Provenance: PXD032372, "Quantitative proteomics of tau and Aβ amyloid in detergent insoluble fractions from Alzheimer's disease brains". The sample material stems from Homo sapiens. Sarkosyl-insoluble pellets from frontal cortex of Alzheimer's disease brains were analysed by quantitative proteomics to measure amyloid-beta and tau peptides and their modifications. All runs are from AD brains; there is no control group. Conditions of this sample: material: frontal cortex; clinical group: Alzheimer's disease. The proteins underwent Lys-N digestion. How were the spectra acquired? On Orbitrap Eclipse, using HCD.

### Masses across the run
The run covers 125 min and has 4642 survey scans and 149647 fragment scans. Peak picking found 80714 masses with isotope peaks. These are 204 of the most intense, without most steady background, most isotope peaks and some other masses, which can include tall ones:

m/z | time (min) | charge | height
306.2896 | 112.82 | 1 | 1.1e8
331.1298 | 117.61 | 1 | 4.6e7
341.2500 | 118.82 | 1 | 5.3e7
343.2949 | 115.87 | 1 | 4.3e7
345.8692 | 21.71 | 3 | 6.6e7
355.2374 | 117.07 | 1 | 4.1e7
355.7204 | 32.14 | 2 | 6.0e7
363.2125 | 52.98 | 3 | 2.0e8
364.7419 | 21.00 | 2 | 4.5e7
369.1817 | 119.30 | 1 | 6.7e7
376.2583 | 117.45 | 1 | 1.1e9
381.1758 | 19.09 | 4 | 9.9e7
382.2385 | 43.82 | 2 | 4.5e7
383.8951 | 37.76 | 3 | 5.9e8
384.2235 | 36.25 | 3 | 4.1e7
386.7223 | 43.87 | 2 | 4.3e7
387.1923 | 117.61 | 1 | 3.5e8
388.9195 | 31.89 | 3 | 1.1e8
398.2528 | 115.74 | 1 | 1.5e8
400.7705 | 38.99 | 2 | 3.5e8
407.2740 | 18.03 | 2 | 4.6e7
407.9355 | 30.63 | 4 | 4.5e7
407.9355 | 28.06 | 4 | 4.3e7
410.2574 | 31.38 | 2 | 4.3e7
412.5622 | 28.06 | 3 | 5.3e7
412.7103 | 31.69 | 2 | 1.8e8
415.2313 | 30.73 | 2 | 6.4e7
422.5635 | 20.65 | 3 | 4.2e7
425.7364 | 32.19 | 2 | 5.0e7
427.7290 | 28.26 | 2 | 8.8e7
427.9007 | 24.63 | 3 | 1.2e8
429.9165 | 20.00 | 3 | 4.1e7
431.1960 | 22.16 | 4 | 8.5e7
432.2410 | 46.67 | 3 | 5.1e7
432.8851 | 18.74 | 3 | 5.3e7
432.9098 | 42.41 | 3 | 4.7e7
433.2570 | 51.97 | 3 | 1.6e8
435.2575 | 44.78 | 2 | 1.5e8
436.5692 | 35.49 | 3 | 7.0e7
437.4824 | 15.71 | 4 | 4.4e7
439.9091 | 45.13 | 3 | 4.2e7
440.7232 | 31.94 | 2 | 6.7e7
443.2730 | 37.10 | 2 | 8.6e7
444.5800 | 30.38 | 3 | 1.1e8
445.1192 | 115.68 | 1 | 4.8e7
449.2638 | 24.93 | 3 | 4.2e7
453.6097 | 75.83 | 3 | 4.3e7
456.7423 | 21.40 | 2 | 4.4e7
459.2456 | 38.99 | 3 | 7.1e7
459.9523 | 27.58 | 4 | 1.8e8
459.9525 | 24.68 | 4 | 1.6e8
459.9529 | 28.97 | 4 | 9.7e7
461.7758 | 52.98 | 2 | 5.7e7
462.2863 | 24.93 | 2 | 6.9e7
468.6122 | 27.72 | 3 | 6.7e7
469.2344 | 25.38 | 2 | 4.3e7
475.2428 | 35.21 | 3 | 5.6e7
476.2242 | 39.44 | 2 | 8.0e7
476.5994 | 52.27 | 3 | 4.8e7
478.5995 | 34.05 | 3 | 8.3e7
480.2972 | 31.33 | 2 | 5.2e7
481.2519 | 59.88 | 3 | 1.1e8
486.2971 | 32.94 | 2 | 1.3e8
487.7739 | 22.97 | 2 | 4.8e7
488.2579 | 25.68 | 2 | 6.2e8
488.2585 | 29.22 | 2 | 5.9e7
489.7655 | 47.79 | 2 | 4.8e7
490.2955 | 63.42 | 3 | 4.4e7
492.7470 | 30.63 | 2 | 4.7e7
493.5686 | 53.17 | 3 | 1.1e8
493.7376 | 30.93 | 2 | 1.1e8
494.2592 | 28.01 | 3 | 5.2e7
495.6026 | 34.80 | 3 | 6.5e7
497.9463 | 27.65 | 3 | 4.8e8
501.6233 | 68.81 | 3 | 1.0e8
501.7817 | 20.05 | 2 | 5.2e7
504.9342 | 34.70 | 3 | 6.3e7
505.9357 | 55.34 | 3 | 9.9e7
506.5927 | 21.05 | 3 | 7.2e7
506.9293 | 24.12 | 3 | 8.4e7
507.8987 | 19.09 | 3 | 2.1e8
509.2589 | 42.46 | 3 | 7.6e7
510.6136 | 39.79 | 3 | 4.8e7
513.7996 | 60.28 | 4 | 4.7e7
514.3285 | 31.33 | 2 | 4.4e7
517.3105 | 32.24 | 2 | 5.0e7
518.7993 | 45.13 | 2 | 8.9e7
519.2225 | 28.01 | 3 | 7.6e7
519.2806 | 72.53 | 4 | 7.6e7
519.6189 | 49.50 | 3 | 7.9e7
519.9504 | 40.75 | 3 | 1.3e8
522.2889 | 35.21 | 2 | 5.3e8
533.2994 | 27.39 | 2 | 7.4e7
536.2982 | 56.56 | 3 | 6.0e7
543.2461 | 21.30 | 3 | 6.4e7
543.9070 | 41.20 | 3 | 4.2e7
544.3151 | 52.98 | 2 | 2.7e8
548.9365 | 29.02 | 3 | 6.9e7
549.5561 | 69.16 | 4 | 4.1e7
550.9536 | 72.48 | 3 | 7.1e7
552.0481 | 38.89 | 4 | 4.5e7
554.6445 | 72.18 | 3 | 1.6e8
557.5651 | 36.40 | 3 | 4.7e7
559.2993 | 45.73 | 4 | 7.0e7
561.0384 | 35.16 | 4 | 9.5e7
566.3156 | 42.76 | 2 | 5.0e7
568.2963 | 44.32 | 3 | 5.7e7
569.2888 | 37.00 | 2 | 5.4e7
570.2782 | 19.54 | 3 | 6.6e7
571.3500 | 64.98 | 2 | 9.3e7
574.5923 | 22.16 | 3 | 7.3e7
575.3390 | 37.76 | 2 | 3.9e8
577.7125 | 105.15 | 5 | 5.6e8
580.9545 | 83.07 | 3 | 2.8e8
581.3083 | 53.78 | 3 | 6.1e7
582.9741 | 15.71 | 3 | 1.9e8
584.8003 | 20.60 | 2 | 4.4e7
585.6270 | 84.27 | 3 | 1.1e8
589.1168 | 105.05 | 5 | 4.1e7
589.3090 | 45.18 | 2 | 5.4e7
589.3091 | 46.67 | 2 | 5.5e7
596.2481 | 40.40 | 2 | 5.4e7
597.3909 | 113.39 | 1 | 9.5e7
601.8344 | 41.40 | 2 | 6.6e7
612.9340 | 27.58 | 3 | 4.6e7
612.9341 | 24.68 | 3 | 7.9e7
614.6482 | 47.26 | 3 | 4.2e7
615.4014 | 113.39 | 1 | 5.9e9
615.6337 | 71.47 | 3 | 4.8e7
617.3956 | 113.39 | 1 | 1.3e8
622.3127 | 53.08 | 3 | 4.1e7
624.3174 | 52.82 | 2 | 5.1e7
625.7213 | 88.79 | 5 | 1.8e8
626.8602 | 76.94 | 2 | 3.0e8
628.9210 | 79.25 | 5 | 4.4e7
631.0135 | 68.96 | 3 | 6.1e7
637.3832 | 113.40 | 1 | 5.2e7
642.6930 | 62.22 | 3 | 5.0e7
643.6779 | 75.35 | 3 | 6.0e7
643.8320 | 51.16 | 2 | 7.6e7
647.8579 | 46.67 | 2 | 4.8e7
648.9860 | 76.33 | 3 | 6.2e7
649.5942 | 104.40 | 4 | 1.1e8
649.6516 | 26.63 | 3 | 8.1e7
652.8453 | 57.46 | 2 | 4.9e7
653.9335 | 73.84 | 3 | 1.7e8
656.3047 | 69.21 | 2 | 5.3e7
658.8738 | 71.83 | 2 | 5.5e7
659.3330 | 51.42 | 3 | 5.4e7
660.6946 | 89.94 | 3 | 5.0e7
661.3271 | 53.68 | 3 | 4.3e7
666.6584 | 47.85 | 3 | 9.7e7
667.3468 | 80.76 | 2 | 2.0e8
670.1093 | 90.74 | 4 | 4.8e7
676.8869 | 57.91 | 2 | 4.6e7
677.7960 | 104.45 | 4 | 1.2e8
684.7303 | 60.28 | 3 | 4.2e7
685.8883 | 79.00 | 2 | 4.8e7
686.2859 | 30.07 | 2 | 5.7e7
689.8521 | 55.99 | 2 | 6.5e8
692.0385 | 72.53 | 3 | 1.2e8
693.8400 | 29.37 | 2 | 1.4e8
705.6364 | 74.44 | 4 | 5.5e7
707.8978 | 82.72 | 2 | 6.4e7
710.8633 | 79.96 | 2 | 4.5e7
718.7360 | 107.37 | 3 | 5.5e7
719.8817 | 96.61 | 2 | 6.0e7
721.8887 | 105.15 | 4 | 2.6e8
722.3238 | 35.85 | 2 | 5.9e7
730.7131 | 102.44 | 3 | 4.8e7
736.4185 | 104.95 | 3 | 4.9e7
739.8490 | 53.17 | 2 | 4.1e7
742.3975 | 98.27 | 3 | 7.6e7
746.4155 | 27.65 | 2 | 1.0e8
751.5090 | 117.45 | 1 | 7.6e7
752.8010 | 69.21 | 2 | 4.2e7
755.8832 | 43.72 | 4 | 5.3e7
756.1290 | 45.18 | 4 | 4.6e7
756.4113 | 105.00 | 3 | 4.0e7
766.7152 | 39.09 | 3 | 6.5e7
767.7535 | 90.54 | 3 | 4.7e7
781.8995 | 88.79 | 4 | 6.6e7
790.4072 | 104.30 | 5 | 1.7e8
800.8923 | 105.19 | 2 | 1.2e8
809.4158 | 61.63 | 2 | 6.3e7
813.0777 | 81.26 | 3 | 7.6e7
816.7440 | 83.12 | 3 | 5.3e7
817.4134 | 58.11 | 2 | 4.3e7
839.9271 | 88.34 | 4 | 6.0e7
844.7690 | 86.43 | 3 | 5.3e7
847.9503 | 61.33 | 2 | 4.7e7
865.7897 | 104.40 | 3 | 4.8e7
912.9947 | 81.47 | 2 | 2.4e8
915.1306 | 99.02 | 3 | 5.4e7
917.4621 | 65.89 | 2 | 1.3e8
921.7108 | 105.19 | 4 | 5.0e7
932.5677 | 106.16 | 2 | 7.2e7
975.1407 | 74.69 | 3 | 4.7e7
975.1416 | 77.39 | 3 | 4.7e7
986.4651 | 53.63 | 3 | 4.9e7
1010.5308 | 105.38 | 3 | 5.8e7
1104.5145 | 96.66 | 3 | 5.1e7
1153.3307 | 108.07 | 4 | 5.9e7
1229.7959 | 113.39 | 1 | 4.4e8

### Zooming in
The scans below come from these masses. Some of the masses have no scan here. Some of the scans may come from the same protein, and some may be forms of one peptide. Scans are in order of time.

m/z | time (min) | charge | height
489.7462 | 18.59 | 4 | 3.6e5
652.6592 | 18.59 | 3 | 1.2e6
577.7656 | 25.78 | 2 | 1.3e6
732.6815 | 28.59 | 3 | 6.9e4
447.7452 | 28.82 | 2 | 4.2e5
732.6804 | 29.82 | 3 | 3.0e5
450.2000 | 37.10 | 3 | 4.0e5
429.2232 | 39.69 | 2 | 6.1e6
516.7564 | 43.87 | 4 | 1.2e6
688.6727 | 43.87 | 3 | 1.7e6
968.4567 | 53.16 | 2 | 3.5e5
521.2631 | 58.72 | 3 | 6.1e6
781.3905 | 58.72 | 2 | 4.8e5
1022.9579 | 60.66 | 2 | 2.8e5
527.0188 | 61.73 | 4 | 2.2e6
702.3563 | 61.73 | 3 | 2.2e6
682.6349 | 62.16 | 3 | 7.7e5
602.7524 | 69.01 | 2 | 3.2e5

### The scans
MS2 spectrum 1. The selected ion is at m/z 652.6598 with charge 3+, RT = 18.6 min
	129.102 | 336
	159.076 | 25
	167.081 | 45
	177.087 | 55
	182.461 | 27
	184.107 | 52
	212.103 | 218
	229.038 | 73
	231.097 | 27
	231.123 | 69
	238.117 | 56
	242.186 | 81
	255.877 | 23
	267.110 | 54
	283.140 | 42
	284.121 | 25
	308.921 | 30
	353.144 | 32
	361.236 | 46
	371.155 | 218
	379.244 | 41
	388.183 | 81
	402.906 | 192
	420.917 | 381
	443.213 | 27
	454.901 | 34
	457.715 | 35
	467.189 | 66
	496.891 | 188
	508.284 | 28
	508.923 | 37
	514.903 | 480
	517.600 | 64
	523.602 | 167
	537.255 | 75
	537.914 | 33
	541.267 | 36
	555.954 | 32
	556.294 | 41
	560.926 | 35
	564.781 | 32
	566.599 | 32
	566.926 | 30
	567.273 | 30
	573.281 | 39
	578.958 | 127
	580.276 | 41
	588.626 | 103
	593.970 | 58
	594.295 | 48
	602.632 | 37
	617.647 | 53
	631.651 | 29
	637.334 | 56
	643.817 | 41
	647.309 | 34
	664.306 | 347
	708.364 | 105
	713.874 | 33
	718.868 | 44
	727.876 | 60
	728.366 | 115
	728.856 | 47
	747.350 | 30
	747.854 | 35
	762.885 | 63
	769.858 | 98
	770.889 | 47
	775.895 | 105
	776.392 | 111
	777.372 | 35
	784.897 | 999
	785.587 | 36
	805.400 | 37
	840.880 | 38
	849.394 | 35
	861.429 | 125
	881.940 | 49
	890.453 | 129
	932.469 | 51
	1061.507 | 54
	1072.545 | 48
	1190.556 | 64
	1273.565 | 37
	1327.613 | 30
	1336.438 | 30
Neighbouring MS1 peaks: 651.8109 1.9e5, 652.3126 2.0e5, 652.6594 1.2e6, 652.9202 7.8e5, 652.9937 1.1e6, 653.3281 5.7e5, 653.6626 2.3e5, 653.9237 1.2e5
Putative peptide: IKHEEAPGHRPTTNPNAS
Conf.: fairly high
Source protein: Cysteine and glycine-rich protein 1 (CSRP1, P21291)
Marked peaks:
177.087,y2+
388.183,y4+
242.186,b2+
379.244,b3+
508.284,b4+
637.334,b5+
708.364,b6+
727.876,b13++
784.897,b14++
890.453,b16++
159.076,y2-H2O+
371.155,y4-NH3+
567.273,y11-H2O++
849.394,y16-NH3++
361.236,b3-H2O+
718.868,b13-H2O++
775.895,b14-H2O++
776.392,b14-NH3++
881.940,b16-NH3++
283.140,internal PNA
467.189,internal HEEA

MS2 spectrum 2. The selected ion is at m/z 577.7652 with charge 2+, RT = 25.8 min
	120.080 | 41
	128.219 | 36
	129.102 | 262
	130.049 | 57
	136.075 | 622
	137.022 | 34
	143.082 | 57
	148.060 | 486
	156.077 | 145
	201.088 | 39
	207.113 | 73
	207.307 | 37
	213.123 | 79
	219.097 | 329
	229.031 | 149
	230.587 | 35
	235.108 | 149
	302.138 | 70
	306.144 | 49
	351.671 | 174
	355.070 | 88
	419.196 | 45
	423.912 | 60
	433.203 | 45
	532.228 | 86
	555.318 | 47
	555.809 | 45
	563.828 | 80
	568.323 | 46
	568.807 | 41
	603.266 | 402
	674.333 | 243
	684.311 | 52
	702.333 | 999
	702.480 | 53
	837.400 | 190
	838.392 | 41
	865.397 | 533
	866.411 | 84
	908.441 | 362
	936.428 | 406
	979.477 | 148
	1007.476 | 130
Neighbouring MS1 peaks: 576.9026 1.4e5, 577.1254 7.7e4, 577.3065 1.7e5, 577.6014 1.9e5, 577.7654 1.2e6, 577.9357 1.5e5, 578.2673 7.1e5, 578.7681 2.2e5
Putative peptide: RC(cam)SQAVYAAE
Conf.: high
Source protein: Cysteine and glycine-rich protein 1 (CSRP1, P21291)
Marked peaks:
148.060,y1+
219.097,y2+
838.392,y8+
532.228,b4+
603.266,b5+
302.138,b5++
702.333,b6+
351.671,b6++
865.397,b7+
433.203,b7++
936.428,b8+
1007.476,b9+
130.049,y1-H2O+
201.088,y2-H2O+
837.400,a7+
908.441,a8+
979.477,a9+
143.082,internal AA
207.113,internal YA-CO
235.108,internal YA
306.144,internal YAA
136.075,imm(Y)

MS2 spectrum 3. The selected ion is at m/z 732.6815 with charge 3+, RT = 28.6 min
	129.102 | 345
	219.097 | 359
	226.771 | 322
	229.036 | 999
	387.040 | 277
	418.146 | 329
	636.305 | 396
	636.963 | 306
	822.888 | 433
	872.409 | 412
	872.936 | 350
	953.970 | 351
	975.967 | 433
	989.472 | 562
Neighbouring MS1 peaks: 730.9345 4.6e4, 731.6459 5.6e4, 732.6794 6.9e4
Putative peptide: KIGGSE(cam)RC(cam)PRC(cam)SQAVYAAE
Conf.: very low
Other candidates: (cam)-KIGGSERC(cam)PRC(cam)SQAVYAAE, very low
Source protein: Cysteine and glycine-rich protein 1 (CSRP1, P21291), if the peptide is right
Marked peaks under the best match:
219.097,y2+
822.888,b14++
872.409,b15++
953.970,b16++
989.472,b17++

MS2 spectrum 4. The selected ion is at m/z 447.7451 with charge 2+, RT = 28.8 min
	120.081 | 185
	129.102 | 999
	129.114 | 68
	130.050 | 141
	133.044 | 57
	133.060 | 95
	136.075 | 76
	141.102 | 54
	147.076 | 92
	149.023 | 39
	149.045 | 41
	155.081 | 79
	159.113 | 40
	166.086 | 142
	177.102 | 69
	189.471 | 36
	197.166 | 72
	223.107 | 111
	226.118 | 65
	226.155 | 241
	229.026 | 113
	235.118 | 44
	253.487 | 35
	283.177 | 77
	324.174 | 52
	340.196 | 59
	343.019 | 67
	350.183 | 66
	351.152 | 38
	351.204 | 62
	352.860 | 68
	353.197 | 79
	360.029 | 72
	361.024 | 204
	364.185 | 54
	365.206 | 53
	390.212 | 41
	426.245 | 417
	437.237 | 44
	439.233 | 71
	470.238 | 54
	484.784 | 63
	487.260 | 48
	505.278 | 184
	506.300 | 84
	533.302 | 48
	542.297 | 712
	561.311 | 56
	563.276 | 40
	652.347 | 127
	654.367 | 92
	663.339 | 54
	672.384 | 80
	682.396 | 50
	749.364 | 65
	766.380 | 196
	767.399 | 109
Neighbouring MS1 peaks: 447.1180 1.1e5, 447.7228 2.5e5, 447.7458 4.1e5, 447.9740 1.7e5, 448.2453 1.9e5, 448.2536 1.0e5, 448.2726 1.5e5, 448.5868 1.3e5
Putative peptide: KNFGPKGF
Conf.: high
Source protein: Cysteine and glycine-rich protein 1 (CSRP1, P21291) (or a close relative)
Marked peaks:
166.086,y1+
223.107,y2+
351.204,y3+
505.278,y5+
652.347,y6+
390.212,b3+
672.384,b6+
365.206,b7++
749.364,y7-NH3+
226.118,b2-NH3+
654.367,b6-H2O+
439.233,precursor-NH3++
283.177,internal GPK
340.196,internal GPKG
120.081,imm(F)

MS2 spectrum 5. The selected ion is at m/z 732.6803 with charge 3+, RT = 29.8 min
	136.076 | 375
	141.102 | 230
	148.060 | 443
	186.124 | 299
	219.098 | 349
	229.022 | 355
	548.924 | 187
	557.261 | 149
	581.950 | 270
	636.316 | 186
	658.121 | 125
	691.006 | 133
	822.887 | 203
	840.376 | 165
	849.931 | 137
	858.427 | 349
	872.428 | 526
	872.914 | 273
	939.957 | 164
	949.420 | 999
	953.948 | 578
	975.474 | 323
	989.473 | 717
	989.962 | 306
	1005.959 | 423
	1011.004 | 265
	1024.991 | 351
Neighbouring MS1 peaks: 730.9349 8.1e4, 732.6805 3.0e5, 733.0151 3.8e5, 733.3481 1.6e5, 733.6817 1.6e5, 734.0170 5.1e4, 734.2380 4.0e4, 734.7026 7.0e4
Putative peptide: (cam)-KIGGSERC(cam)PRC(cam)SQAVYAAE
Conf.: very low
Other candidates: K(cam)IGGSERC(cam)PRC(cam)SQAVYAAE, very low
Source protein: Cysteine and glycine-rich protein 1 (CSRP1, P21291), if the peptide is right
Marked peaks under the best match:
148.060,y1+
219.098,y2+
949.420,y17++
1005.959,y18++
186.124,b1+
822.887,b14++
872.428,b15++
953.948,b16++
989.473,b17++
1024.991,b18++
141.102,b2-H2O++
136.076,imm(Y)

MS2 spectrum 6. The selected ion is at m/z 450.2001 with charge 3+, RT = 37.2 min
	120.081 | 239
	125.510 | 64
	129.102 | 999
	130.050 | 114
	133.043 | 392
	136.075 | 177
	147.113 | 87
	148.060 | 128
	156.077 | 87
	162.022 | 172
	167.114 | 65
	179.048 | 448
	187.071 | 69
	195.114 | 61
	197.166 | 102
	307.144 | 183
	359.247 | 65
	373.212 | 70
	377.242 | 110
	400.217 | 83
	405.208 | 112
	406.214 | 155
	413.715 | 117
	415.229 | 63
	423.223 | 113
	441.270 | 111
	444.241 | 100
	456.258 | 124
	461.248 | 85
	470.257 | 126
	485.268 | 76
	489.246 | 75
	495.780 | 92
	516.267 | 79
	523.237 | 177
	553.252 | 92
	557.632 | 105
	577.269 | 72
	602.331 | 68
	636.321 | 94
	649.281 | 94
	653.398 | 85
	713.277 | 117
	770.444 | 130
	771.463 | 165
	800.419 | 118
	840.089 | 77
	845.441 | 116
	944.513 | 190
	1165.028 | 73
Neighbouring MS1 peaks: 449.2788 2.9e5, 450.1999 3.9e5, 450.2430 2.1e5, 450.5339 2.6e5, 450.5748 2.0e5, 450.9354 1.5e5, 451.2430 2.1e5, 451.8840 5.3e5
Putative peptide: KSC(cam)FLC(cam)M(ox)VC(cam)K
Conf.: high
Source protein: Cysteine and glycine-rich protein 1 (CSRP1, P21291)
Marked peaks:
147.113,y1+
307.144,y2+
406.214,y3+
553.252,y4+
713.277,y5+
523.237,b4+
636.321,b5+
129.102,y1-H2O+
649.281,y5-CH4SO+
120.081,imm(F)
133.043,imm(C(cam))

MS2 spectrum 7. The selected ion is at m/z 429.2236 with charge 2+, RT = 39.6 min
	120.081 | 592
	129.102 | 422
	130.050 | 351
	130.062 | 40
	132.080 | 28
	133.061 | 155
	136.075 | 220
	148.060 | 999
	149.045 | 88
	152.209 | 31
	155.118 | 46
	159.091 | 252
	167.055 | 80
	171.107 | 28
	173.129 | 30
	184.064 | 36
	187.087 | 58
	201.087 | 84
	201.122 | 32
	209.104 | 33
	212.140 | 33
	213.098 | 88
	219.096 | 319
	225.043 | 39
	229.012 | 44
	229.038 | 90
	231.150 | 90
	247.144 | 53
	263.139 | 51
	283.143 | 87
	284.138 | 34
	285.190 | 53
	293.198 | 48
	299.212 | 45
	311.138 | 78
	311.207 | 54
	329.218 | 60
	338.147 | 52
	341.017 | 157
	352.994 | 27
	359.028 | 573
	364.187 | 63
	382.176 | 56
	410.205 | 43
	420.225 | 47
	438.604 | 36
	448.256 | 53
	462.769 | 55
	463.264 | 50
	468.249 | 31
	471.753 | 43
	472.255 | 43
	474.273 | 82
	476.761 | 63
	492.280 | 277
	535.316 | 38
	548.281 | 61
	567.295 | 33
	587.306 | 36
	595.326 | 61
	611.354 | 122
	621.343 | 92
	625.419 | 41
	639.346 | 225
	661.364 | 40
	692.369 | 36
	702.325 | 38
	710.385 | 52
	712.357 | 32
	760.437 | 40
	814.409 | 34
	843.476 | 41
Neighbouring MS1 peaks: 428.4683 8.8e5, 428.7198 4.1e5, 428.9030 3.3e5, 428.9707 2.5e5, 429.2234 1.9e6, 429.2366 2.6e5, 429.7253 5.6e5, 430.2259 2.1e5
Putative peptide: KTVYFAE
Conf.: medium
Source protein: Cysteine and glycine-rich protein 1 (CSRP1, P21291) (or a close relative), if the peptide is right
Marked peaks:
148.060,y1+
219.096,y2+
329.218,b3+
492.280,b4+
639.346,b5+
710.385,b6+
130.050,y1-H2O+
201.087,y2-H2O+
212.140,b2-H2O+
311.207,b3-H2O+
474.273,b4-H2O+
621.343,b5-H2O+
692.369,b6-H2O+
611.354,a5+
173.129,internal TV-CO
201.122,internal TV
263.139,internal VY
283.143,internal YF-CO
311.138,internal YF
364.187,internal TVY
382.176,internal YFA
410.205,internal VYF
120.081,imm(F)
136.075,imm(Y)

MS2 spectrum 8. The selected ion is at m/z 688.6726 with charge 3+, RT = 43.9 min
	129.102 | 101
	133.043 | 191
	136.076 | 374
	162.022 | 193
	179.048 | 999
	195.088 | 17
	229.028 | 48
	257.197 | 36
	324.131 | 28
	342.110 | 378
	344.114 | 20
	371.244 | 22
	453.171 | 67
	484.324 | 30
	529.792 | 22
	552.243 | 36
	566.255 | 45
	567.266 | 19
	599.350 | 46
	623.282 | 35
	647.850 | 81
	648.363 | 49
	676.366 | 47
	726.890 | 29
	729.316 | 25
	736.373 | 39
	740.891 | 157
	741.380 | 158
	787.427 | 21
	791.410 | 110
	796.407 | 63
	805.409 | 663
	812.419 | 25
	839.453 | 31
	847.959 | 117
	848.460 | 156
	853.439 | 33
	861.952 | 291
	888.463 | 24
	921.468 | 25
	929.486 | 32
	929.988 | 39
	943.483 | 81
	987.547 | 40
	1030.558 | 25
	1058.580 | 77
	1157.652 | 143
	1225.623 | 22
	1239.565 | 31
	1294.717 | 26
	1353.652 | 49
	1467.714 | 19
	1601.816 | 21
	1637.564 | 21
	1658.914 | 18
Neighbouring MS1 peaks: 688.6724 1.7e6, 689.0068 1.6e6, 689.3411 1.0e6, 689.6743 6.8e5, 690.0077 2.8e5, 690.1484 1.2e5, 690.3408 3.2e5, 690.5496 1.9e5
Putative peptide: KKNLDSTTVAVHGEEIYC(cam)
Conf.: high
Source protein: Cysteine and glycine-rich protein 1 (CSRP1, P21291)
Marked peaks:
179.048,y1+
342.110,y2+
257.197,b2+
129.102,b2++
371.244,b3+
484.324,b4+
599.350,b5+
787.427,b7+
987.547,b9+
1058.580,b10+
529.792,b10++
1157.652,b11+
1294.717,b12+
647.850,b12++
676.366,b13++
740.891,b14++
805.409,b15++
861.952,b16++
943.483,b17++
796.407,b15-H2O++
853.439,b16-NH3++
195.088,internal HG
324.131,internal HGE
453.171,internal HGEE
133.043,imm(C(cam))
136.076,imm(Y)

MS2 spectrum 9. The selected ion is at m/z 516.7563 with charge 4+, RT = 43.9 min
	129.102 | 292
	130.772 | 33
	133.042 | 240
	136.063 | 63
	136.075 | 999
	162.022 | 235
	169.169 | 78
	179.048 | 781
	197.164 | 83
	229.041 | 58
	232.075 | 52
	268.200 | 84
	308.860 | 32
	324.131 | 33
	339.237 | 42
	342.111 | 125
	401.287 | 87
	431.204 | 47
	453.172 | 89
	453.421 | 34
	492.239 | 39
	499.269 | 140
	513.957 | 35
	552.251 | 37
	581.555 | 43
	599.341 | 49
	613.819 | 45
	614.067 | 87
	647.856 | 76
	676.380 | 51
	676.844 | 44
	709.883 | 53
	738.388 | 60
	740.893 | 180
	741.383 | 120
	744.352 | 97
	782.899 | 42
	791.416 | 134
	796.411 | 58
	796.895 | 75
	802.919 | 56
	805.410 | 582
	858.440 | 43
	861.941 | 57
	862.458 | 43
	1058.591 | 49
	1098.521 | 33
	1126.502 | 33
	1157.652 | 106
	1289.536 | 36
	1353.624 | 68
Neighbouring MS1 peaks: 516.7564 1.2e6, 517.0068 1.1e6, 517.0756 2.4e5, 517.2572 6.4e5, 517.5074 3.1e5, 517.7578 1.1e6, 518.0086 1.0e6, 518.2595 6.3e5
The same neutral mass as scan 8, in a different charge state and at about the same time. Recurring here: that scan's b11+, b12++, b13++, b14++, b15++, b16++, y1+ and y2+.
Putative peptide: KKNLDSTTVAVHGEEIYC(cam)
Conf.: high
Source protein: Cysteine and glycine-rich protein 1 (CSRP1, P21291)
Marked peaks:
179.048,y1+
342.111,y2+
129.102,b2++
599.341,b5+
1058.591,b10+
1157.652,b11+
647.856,b12++
676.380,b13++
740.893,b14++
805.410,b15++
861.941,b16++
796.411,b15-H2O++
796.895,b15-NH3++
324.131,internal HGE
453.172,internal HGEE
133.042,imm(C(cam))
136.075,imm(Y)

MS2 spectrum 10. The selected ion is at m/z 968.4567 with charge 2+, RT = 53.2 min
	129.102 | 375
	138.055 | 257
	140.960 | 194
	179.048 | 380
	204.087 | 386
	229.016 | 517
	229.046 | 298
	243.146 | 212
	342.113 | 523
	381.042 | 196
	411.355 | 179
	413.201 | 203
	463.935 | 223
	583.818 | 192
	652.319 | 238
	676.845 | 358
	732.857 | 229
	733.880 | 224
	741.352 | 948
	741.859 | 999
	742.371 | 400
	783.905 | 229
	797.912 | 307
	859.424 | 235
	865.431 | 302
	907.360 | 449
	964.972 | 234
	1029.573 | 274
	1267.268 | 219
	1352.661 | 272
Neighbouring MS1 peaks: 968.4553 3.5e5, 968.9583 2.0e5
Compared with scan 8, this peptide measures about 128.10 Da lighter. Shared peaks include that scan's y1+ and y2+. Moved by the same mass, divided by the ion's charge: scan 8's b3+ to 243.146 (b2+ here), b11+ to 1029.573 (b10+ here), b14++ to 676.845 (b13++ here), b15++ to 741.352 (b14++ here), b16++ to 797.912 (b15++ here).
Putative peptide: KNLDSTTVAVHGEEIYC(cam)
Conf.: fairly high
Source protein: Cysteine and glycine-rich protein 1 (CSRP1, P21291)
Marked peaks:
179.048,y1+
342.113,y2+
907.360,y7+
243.146,b2+
1029.573,b10+
583.818,b11++
1352.661,b13+
676.845,b13++
741.352,b14++
797.912,b15++
742.371,b7-H2O+
732.857,b14-NH3++
741.859,b14++ 13C

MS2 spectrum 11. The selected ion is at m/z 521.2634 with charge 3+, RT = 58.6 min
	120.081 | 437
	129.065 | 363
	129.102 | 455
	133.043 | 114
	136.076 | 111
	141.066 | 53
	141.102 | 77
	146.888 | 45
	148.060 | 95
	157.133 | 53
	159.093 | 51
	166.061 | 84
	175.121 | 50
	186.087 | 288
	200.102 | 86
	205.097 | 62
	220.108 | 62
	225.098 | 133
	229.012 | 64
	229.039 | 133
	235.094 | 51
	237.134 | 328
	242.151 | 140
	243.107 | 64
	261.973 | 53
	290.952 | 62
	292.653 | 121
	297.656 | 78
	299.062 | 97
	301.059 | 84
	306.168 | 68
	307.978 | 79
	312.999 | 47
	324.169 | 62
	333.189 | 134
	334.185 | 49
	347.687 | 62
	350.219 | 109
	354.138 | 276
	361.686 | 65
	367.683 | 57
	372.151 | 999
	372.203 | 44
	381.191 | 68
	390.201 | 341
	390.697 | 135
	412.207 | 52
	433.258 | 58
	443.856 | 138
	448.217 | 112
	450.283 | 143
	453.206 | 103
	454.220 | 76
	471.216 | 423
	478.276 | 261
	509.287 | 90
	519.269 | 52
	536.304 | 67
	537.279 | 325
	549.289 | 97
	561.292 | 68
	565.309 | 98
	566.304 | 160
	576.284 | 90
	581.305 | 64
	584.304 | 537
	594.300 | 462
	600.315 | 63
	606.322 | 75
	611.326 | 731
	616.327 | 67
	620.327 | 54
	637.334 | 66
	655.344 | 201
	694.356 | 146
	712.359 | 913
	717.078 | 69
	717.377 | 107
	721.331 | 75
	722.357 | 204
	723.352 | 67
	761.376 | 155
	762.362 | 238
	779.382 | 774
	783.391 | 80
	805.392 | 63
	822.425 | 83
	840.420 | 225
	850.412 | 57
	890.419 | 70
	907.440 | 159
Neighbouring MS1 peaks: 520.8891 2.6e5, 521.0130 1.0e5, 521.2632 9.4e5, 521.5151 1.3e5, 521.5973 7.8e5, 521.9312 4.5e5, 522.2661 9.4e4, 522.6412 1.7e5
Putative peptide: KGFGFGQGAGALVHSE
Conf.: high
Source protein: Cysteine and glycine-rich protein 1 (CSRP1, P21291)
Marked peaks:
148.060,y1+
235.094,y2+
372.151,y3+
471.216,y4+
584.304,y5+
292.653,y5++
655.344,y6+
712.359,y7+
783.391,y8+
840.420,y9+
333.189,b3+
537.279,b5+
594.300,b6+
297.656,b6++
722.357,b7+
361.686,b7++
779.382,b8+
390.201,b8++
850.412,b9+
907.440,b10+
454.220,b10++
354.138,y3-H2O+
453.206,y4-H2O+
566.304,y5-H2O+
637.334,y6-H2O+
694.356,y7-H2O+
822.425,y9-H2O+
372.203,b4-H2O+
519.269,b5-H2O+
576.284,b6-H2O+
761.376,b8-H2O+
762.362,b8-NH3+
381.191,b8-H2O++
890.419,b10-NH3+
509.287,a5+
129.065,internal GA
186.087,internal GQ
200.102,internal AGA
205.097,internal GF
225.098,internal HS
237.134,internal VH
242.151,internal GAL
243.107,internal GQG
324.169,internal VHS
350.219,internal LVH
120.081,imm(F)

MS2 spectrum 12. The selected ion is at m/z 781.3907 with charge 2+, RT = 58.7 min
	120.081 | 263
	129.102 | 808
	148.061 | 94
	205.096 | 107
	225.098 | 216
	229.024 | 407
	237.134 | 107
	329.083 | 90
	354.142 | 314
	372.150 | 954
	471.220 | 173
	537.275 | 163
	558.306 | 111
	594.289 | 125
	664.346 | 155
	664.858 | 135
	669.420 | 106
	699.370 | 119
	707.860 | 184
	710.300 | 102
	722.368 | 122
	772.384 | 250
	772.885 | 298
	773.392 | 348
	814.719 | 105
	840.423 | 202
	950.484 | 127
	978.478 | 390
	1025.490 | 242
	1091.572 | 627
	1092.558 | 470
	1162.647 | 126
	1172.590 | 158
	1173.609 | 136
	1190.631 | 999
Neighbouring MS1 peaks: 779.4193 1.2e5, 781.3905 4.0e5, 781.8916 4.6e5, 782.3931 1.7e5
Same neutral mass as scan 11, in a different charge state and at about the same time. Recurring here: scan 11's b5+, b7+, y1+, y3+, y4+ and y9+.
Putative peptide: KGFGFGQGAGALVHSE
Conf.: high
Source protein: Cysteine and glycine-rich protein 1 (CSRP1, P21291)
Marked peaks:
148.061,y1+
372.150,y3+
471.220,y4+
840.423,y9+
1025.490,y11+
1172.590,y12+
537.275,b5+
722.368,b7+
978.478,b11+
1091.572,b12+
1190.631,b13+
664.346,b14++
707.860,b15++
354.142,y3-H2O+
950.484,y10-H2O+
1173.609,b13-NH3+
772.384,precursor-H2O++
772.885,precursor-NH3++
205.096,internal GF
225.098,internal HS
237.134,internal VH
120.081,imm(F)
773.392,precursor-NH3++ 13C

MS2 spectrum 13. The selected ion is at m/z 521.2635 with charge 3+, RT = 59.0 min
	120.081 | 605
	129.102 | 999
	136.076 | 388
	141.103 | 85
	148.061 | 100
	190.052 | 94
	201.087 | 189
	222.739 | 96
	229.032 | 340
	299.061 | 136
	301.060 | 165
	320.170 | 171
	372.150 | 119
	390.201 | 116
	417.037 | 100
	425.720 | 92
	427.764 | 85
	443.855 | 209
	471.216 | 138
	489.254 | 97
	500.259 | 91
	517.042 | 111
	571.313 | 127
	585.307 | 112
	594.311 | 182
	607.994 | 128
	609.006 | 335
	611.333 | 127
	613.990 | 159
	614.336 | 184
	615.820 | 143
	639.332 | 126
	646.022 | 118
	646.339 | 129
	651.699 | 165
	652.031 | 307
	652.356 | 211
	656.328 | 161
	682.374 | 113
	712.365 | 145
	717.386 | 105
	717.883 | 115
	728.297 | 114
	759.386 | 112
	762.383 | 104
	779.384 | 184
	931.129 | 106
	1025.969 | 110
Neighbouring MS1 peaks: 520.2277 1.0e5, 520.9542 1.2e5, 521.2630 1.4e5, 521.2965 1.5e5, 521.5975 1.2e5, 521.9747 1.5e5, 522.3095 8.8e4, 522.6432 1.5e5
The same precursor as scan 11 and at about the same time. The peaks in common include scan 11's b6+, b8+, b8++, y1+, y3+, y4+ and y7+.
Putative peptide: KGFGFGQGAGALVHSE
Conf.: fairly high
Source protein: Cysteine and glycine-rich protein 1 (CSRP1, P21291)
Marked peaks:
148.061,y1+
372.150,y3+
471.216,y4+
712.365,y7+
594.311,b6+
779.384,b8+
390.201,b8++
425.720,b9++
120.081,imm(F)

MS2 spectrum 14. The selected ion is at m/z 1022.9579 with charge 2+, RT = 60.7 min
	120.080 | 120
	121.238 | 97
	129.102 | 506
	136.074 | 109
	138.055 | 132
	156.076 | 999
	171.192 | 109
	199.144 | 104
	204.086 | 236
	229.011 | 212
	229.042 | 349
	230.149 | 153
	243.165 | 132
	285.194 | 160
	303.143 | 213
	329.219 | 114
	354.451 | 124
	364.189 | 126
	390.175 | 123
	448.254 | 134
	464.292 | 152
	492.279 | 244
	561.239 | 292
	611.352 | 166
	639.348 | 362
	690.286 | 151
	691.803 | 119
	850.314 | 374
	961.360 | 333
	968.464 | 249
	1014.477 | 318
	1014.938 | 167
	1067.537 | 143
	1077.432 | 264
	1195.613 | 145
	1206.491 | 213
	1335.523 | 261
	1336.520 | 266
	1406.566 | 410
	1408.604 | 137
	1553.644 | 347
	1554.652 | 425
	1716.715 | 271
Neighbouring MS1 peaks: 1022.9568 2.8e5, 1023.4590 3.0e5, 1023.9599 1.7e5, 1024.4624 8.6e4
Putative peptide: KTVYFAEEVQC(cam)EGNSFH
Conf.: high
Source protein: Cysteine and glycine-rich protein 1 (CSRP1, P21291)
Marked peaks:
156.076,y1+
303.143,y2+
390.175,y3+
561.239,y5+
690.286,y6+
850.314,y7+
1077.432,y9+
1206.491,y10+
1335.523,y11+
1406.566,y12+
1553.644,y13+
1716.715,y14+
230.149,b2+
329.219,b3+
492.279,b4+
639.348,b5+
968.464,b8+
1067.537,b9+
1195.613,b10+
961.360,y8-NH3+
611.352,a5+
120.080,imm(F)
136.074,imm(Y)
1336.520,y11+ 13C
1554.652,y13+ 13C

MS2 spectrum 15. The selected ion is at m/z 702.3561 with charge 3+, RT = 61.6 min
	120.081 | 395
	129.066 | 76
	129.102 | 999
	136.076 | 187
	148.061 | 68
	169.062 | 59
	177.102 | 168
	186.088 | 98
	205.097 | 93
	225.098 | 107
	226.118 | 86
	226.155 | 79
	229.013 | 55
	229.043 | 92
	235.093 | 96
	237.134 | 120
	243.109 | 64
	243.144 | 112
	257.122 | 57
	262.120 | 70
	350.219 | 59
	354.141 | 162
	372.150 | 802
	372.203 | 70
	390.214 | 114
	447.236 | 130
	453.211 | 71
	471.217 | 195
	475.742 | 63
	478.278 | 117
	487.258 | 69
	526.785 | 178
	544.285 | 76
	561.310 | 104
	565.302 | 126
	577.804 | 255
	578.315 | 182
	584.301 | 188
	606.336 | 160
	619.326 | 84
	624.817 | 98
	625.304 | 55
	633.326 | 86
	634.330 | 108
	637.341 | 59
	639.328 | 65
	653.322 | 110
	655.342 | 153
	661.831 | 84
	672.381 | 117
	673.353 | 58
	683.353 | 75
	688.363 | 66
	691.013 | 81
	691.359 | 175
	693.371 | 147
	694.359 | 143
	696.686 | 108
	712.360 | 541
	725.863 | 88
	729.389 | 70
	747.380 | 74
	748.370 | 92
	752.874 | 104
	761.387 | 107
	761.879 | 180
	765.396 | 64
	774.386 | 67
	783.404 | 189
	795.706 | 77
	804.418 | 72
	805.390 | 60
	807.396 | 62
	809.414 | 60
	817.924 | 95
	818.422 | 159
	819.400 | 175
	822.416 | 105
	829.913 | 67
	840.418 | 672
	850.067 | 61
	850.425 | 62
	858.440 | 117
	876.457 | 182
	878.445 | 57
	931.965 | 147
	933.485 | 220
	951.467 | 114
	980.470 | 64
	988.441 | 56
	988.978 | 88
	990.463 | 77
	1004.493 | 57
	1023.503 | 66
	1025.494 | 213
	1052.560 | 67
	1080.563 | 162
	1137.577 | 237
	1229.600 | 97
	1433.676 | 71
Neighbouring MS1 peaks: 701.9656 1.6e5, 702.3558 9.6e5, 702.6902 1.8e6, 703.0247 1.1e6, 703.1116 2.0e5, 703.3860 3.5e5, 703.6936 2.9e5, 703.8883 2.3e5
Against scan 13, this peptide measures about 543.28 Da heavier. Shared peaks include scan 13's y1+, y3+, y4+ and y7+. Shifted by that mass, divided by the ion's charge: scan 13's b6+ to 1137.577 (b11+ here), b8++ to 661.831 (b13++ here).
Putative peptide: KNFGPKGFGFGQGAGALVHSE
Conf.: high
Source protein: Cysteine and glycine-rich protein 1 (CSRP1, P21291)
Marked peaks:
148.061,y1+
235.093,y2+
372.150,y3+
471.217,y4+
584.301,y5+
655.342,y6+
712.360,y7+
783.404,y8+
840.418,y9+
1025.494,y11+
1229.600,y13+
1433.676,y15+
829.913,y17++
858.440,y18++
931.965,y19++
988.978,y20++
243.144,b2+
390.214,b3+
447.236,b4+
544.285,b5+
672.381,b6+
876.457,b8+
933.485,b9+
1080.563,b10+
1137.577,b11+
633.326,b12++
661.831,b13++
725.863,b15++
761.387,b16++
817.924,b17++
354.141,y3-H2O+
453.211,y4-H2O+
637.341,y6-H2O+
694.359,y7-H2O+
765.396,y8-H2O+
822.416,y9-H2O+
951.467,y10-NH3+
475.742,y10-H2O++
980.470,y20-NH3++
226.118,b2-NH3+
372.203,b3-H2O+
624.817,b12-NH3++
653.322,b13-NH3++
752.874,b16-NH3++
809.414,b17-NH3++
1052.560,a10+
696.686,precursor-NH3+++
129.066,internal GA
177.102,internal FG-CO
186.088,internal GQ
205.097,internal FG
225.098,internal HS
226.155,internal PK
237.134,internal VH
243.109,internal GQG
257.122,internal QGA
262.120,internal NF
350.219,internal LVH
634.330,internal PKGFGF
120.081,imm(F)
818.422,b17++ 13C

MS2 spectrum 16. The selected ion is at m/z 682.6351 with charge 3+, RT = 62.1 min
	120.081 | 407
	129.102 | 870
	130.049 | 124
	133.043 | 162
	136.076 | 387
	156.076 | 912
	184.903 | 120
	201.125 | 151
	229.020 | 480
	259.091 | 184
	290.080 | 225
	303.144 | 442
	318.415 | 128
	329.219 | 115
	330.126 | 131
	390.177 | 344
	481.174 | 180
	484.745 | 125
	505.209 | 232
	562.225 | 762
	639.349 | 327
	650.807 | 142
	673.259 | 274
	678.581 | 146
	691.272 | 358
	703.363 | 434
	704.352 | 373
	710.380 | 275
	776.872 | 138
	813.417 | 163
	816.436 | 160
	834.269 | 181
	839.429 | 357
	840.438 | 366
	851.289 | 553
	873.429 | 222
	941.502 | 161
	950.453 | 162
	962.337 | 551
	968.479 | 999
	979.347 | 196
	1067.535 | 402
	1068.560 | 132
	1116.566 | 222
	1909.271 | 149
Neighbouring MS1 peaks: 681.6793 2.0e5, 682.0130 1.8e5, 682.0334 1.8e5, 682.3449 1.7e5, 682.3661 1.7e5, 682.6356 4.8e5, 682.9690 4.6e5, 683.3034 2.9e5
Compared with scan 14, the neutral mass is about 0.98 Da heavier. Shared peaks include that scan's b3+, b5+, b8+, b9+, y1+, y2+ and y3+. Shifted by that mass: that scan's y5+ to 562.225, y6+ to 691.272, y7+ to 851.289.
Putative peptide: KTVYFAEEVQC(cam)EGN(deam)SFH
Conf.: high
Source protein: Cysteine and glycine-rich protein 1 (CSRP1, P21291)
Marked peaks:
156.076,y1+
303.144,y2+
390.177,y3+
505.209,y4+
562.225,y5+
691.272,y6+
851.289,y7+
979.347,y8+
329.219,b3+
639.349,b5+
710.380,b6+
839.429,b7+
968.479,b8+
484.745,b8++
1067.535,b9+
673.259,y6-H2O+
834.269,y7-NH3+
962.337,y8-NH3+
481.174,y8-H2O++
950.453,b8-H2O+
201.125,internal TV
259.091,internal EE
290.080,internal C(cam)E
120.081,imm(F)
133.043,imm(C(cam))
136.076,imm(Y)
840.438,b7+ 13C

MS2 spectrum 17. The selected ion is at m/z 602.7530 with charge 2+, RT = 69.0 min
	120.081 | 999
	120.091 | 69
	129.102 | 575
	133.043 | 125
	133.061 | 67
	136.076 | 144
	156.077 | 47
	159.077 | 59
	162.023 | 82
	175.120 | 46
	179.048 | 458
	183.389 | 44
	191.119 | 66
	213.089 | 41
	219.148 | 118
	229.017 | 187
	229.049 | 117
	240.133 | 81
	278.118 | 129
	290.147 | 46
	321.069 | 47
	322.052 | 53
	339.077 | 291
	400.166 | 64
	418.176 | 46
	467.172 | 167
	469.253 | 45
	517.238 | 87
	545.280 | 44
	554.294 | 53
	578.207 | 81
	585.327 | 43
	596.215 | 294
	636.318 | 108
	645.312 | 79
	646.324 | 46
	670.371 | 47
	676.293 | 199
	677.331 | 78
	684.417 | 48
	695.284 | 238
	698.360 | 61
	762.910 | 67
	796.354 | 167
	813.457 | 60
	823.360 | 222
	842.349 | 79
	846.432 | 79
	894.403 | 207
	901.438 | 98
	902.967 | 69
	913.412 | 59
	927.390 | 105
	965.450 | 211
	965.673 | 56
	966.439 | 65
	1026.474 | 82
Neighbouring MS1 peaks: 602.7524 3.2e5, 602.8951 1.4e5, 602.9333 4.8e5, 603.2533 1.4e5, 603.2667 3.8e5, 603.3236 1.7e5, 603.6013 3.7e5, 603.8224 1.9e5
Putative peptide: KSC(cam)FLC(cam)MVC(cam)
Conf.: high
Source protein: Cysteine and glycine-rich protein 1 (CSRP1, P21291)
Marked peaks:
179.048,y1+
278.118,y2+
636.318,b5+
796.354,b6+
927.390,b7+
1026.474,b8+
120.081,imm(F)
133.043,imm(C(cam))
Looks chimeric with: KAVM(ox)DDFAAFVEKC(cam)C(cam) (3+), giving y2+ 339.077, y3+ 467.172, y4+ 596.215, b6+ 676.293, y5+ 695.284, b8+ 894.403

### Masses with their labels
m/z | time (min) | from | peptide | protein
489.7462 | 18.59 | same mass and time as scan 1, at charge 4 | IKHEEAPGHRPTTNPNAS | CSRP1
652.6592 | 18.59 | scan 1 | IKHEEAPGHRPTTNPNAS | CSRP1
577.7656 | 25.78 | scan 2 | RC(cam)SQAVYAAE | CSRP1
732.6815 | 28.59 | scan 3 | KIGGSE(cam)RC(cam)PRC(cam)SQAVYAAE (only a guess) | CSRP1, if the peptide is right
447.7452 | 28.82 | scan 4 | KNFGPKGF | CSRP1 (or a close relative)
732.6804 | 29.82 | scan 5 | (cam)-KIGGSERC(cam)PRC(cam)SQAVYAAE (only a guess) | CSRP1, if the peptide is right
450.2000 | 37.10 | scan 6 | KSC(cam)FLC(cam)M(ox)VC(cam)K | CSRP1
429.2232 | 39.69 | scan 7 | KTVYFAE (uncertain) | CSRP1 (or a close relative), if the peptide is right
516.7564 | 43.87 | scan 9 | KKNLDSTTVAVHGEEIYC(cam) | CSRP1
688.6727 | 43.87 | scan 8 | KKNLDSTTVAVHGEEIYC(cam) | CSRP1
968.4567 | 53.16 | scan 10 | KNLDSTTVAVHGEEIYC(cam) | CSRP1
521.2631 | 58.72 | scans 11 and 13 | KGFGFGQGAGALVHSE | CSRP1
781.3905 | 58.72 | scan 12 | KGFGFGQGAGALVHSE | CSRP1
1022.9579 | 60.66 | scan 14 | KTVYFAEEVQC(cam)EGNSFH | CSRP1
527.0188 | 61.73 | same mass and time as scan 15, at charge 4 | KNFGPKGFGFGQGAGALVHSE | CSRP1
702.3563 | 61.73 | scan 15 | KNFGPKGFGFGQGAGALVHSE | CSRP1
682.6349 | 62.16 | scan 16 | KTVYFAEEVQC(cam)EGN(deam)SFH | CSRP1
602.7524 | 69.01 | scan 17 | KSC(cam)FLC(cam)MVC(cam) | CSRP1

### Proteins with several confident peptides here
- Scans 1, 2, 4, 6, 8, 9, 10, 11, 12, 13, 14, 15, 16 and 17: 10 peptides of Cysteine and glycine-rich protein 1 (CSRP1, P21291). These scans cover residues 15-58, 90-107, 121-130 and 173-193 of its 193 residues. 1 of the peptides could also come from a close relative. Scans 3, 5 and 7 may belong here too.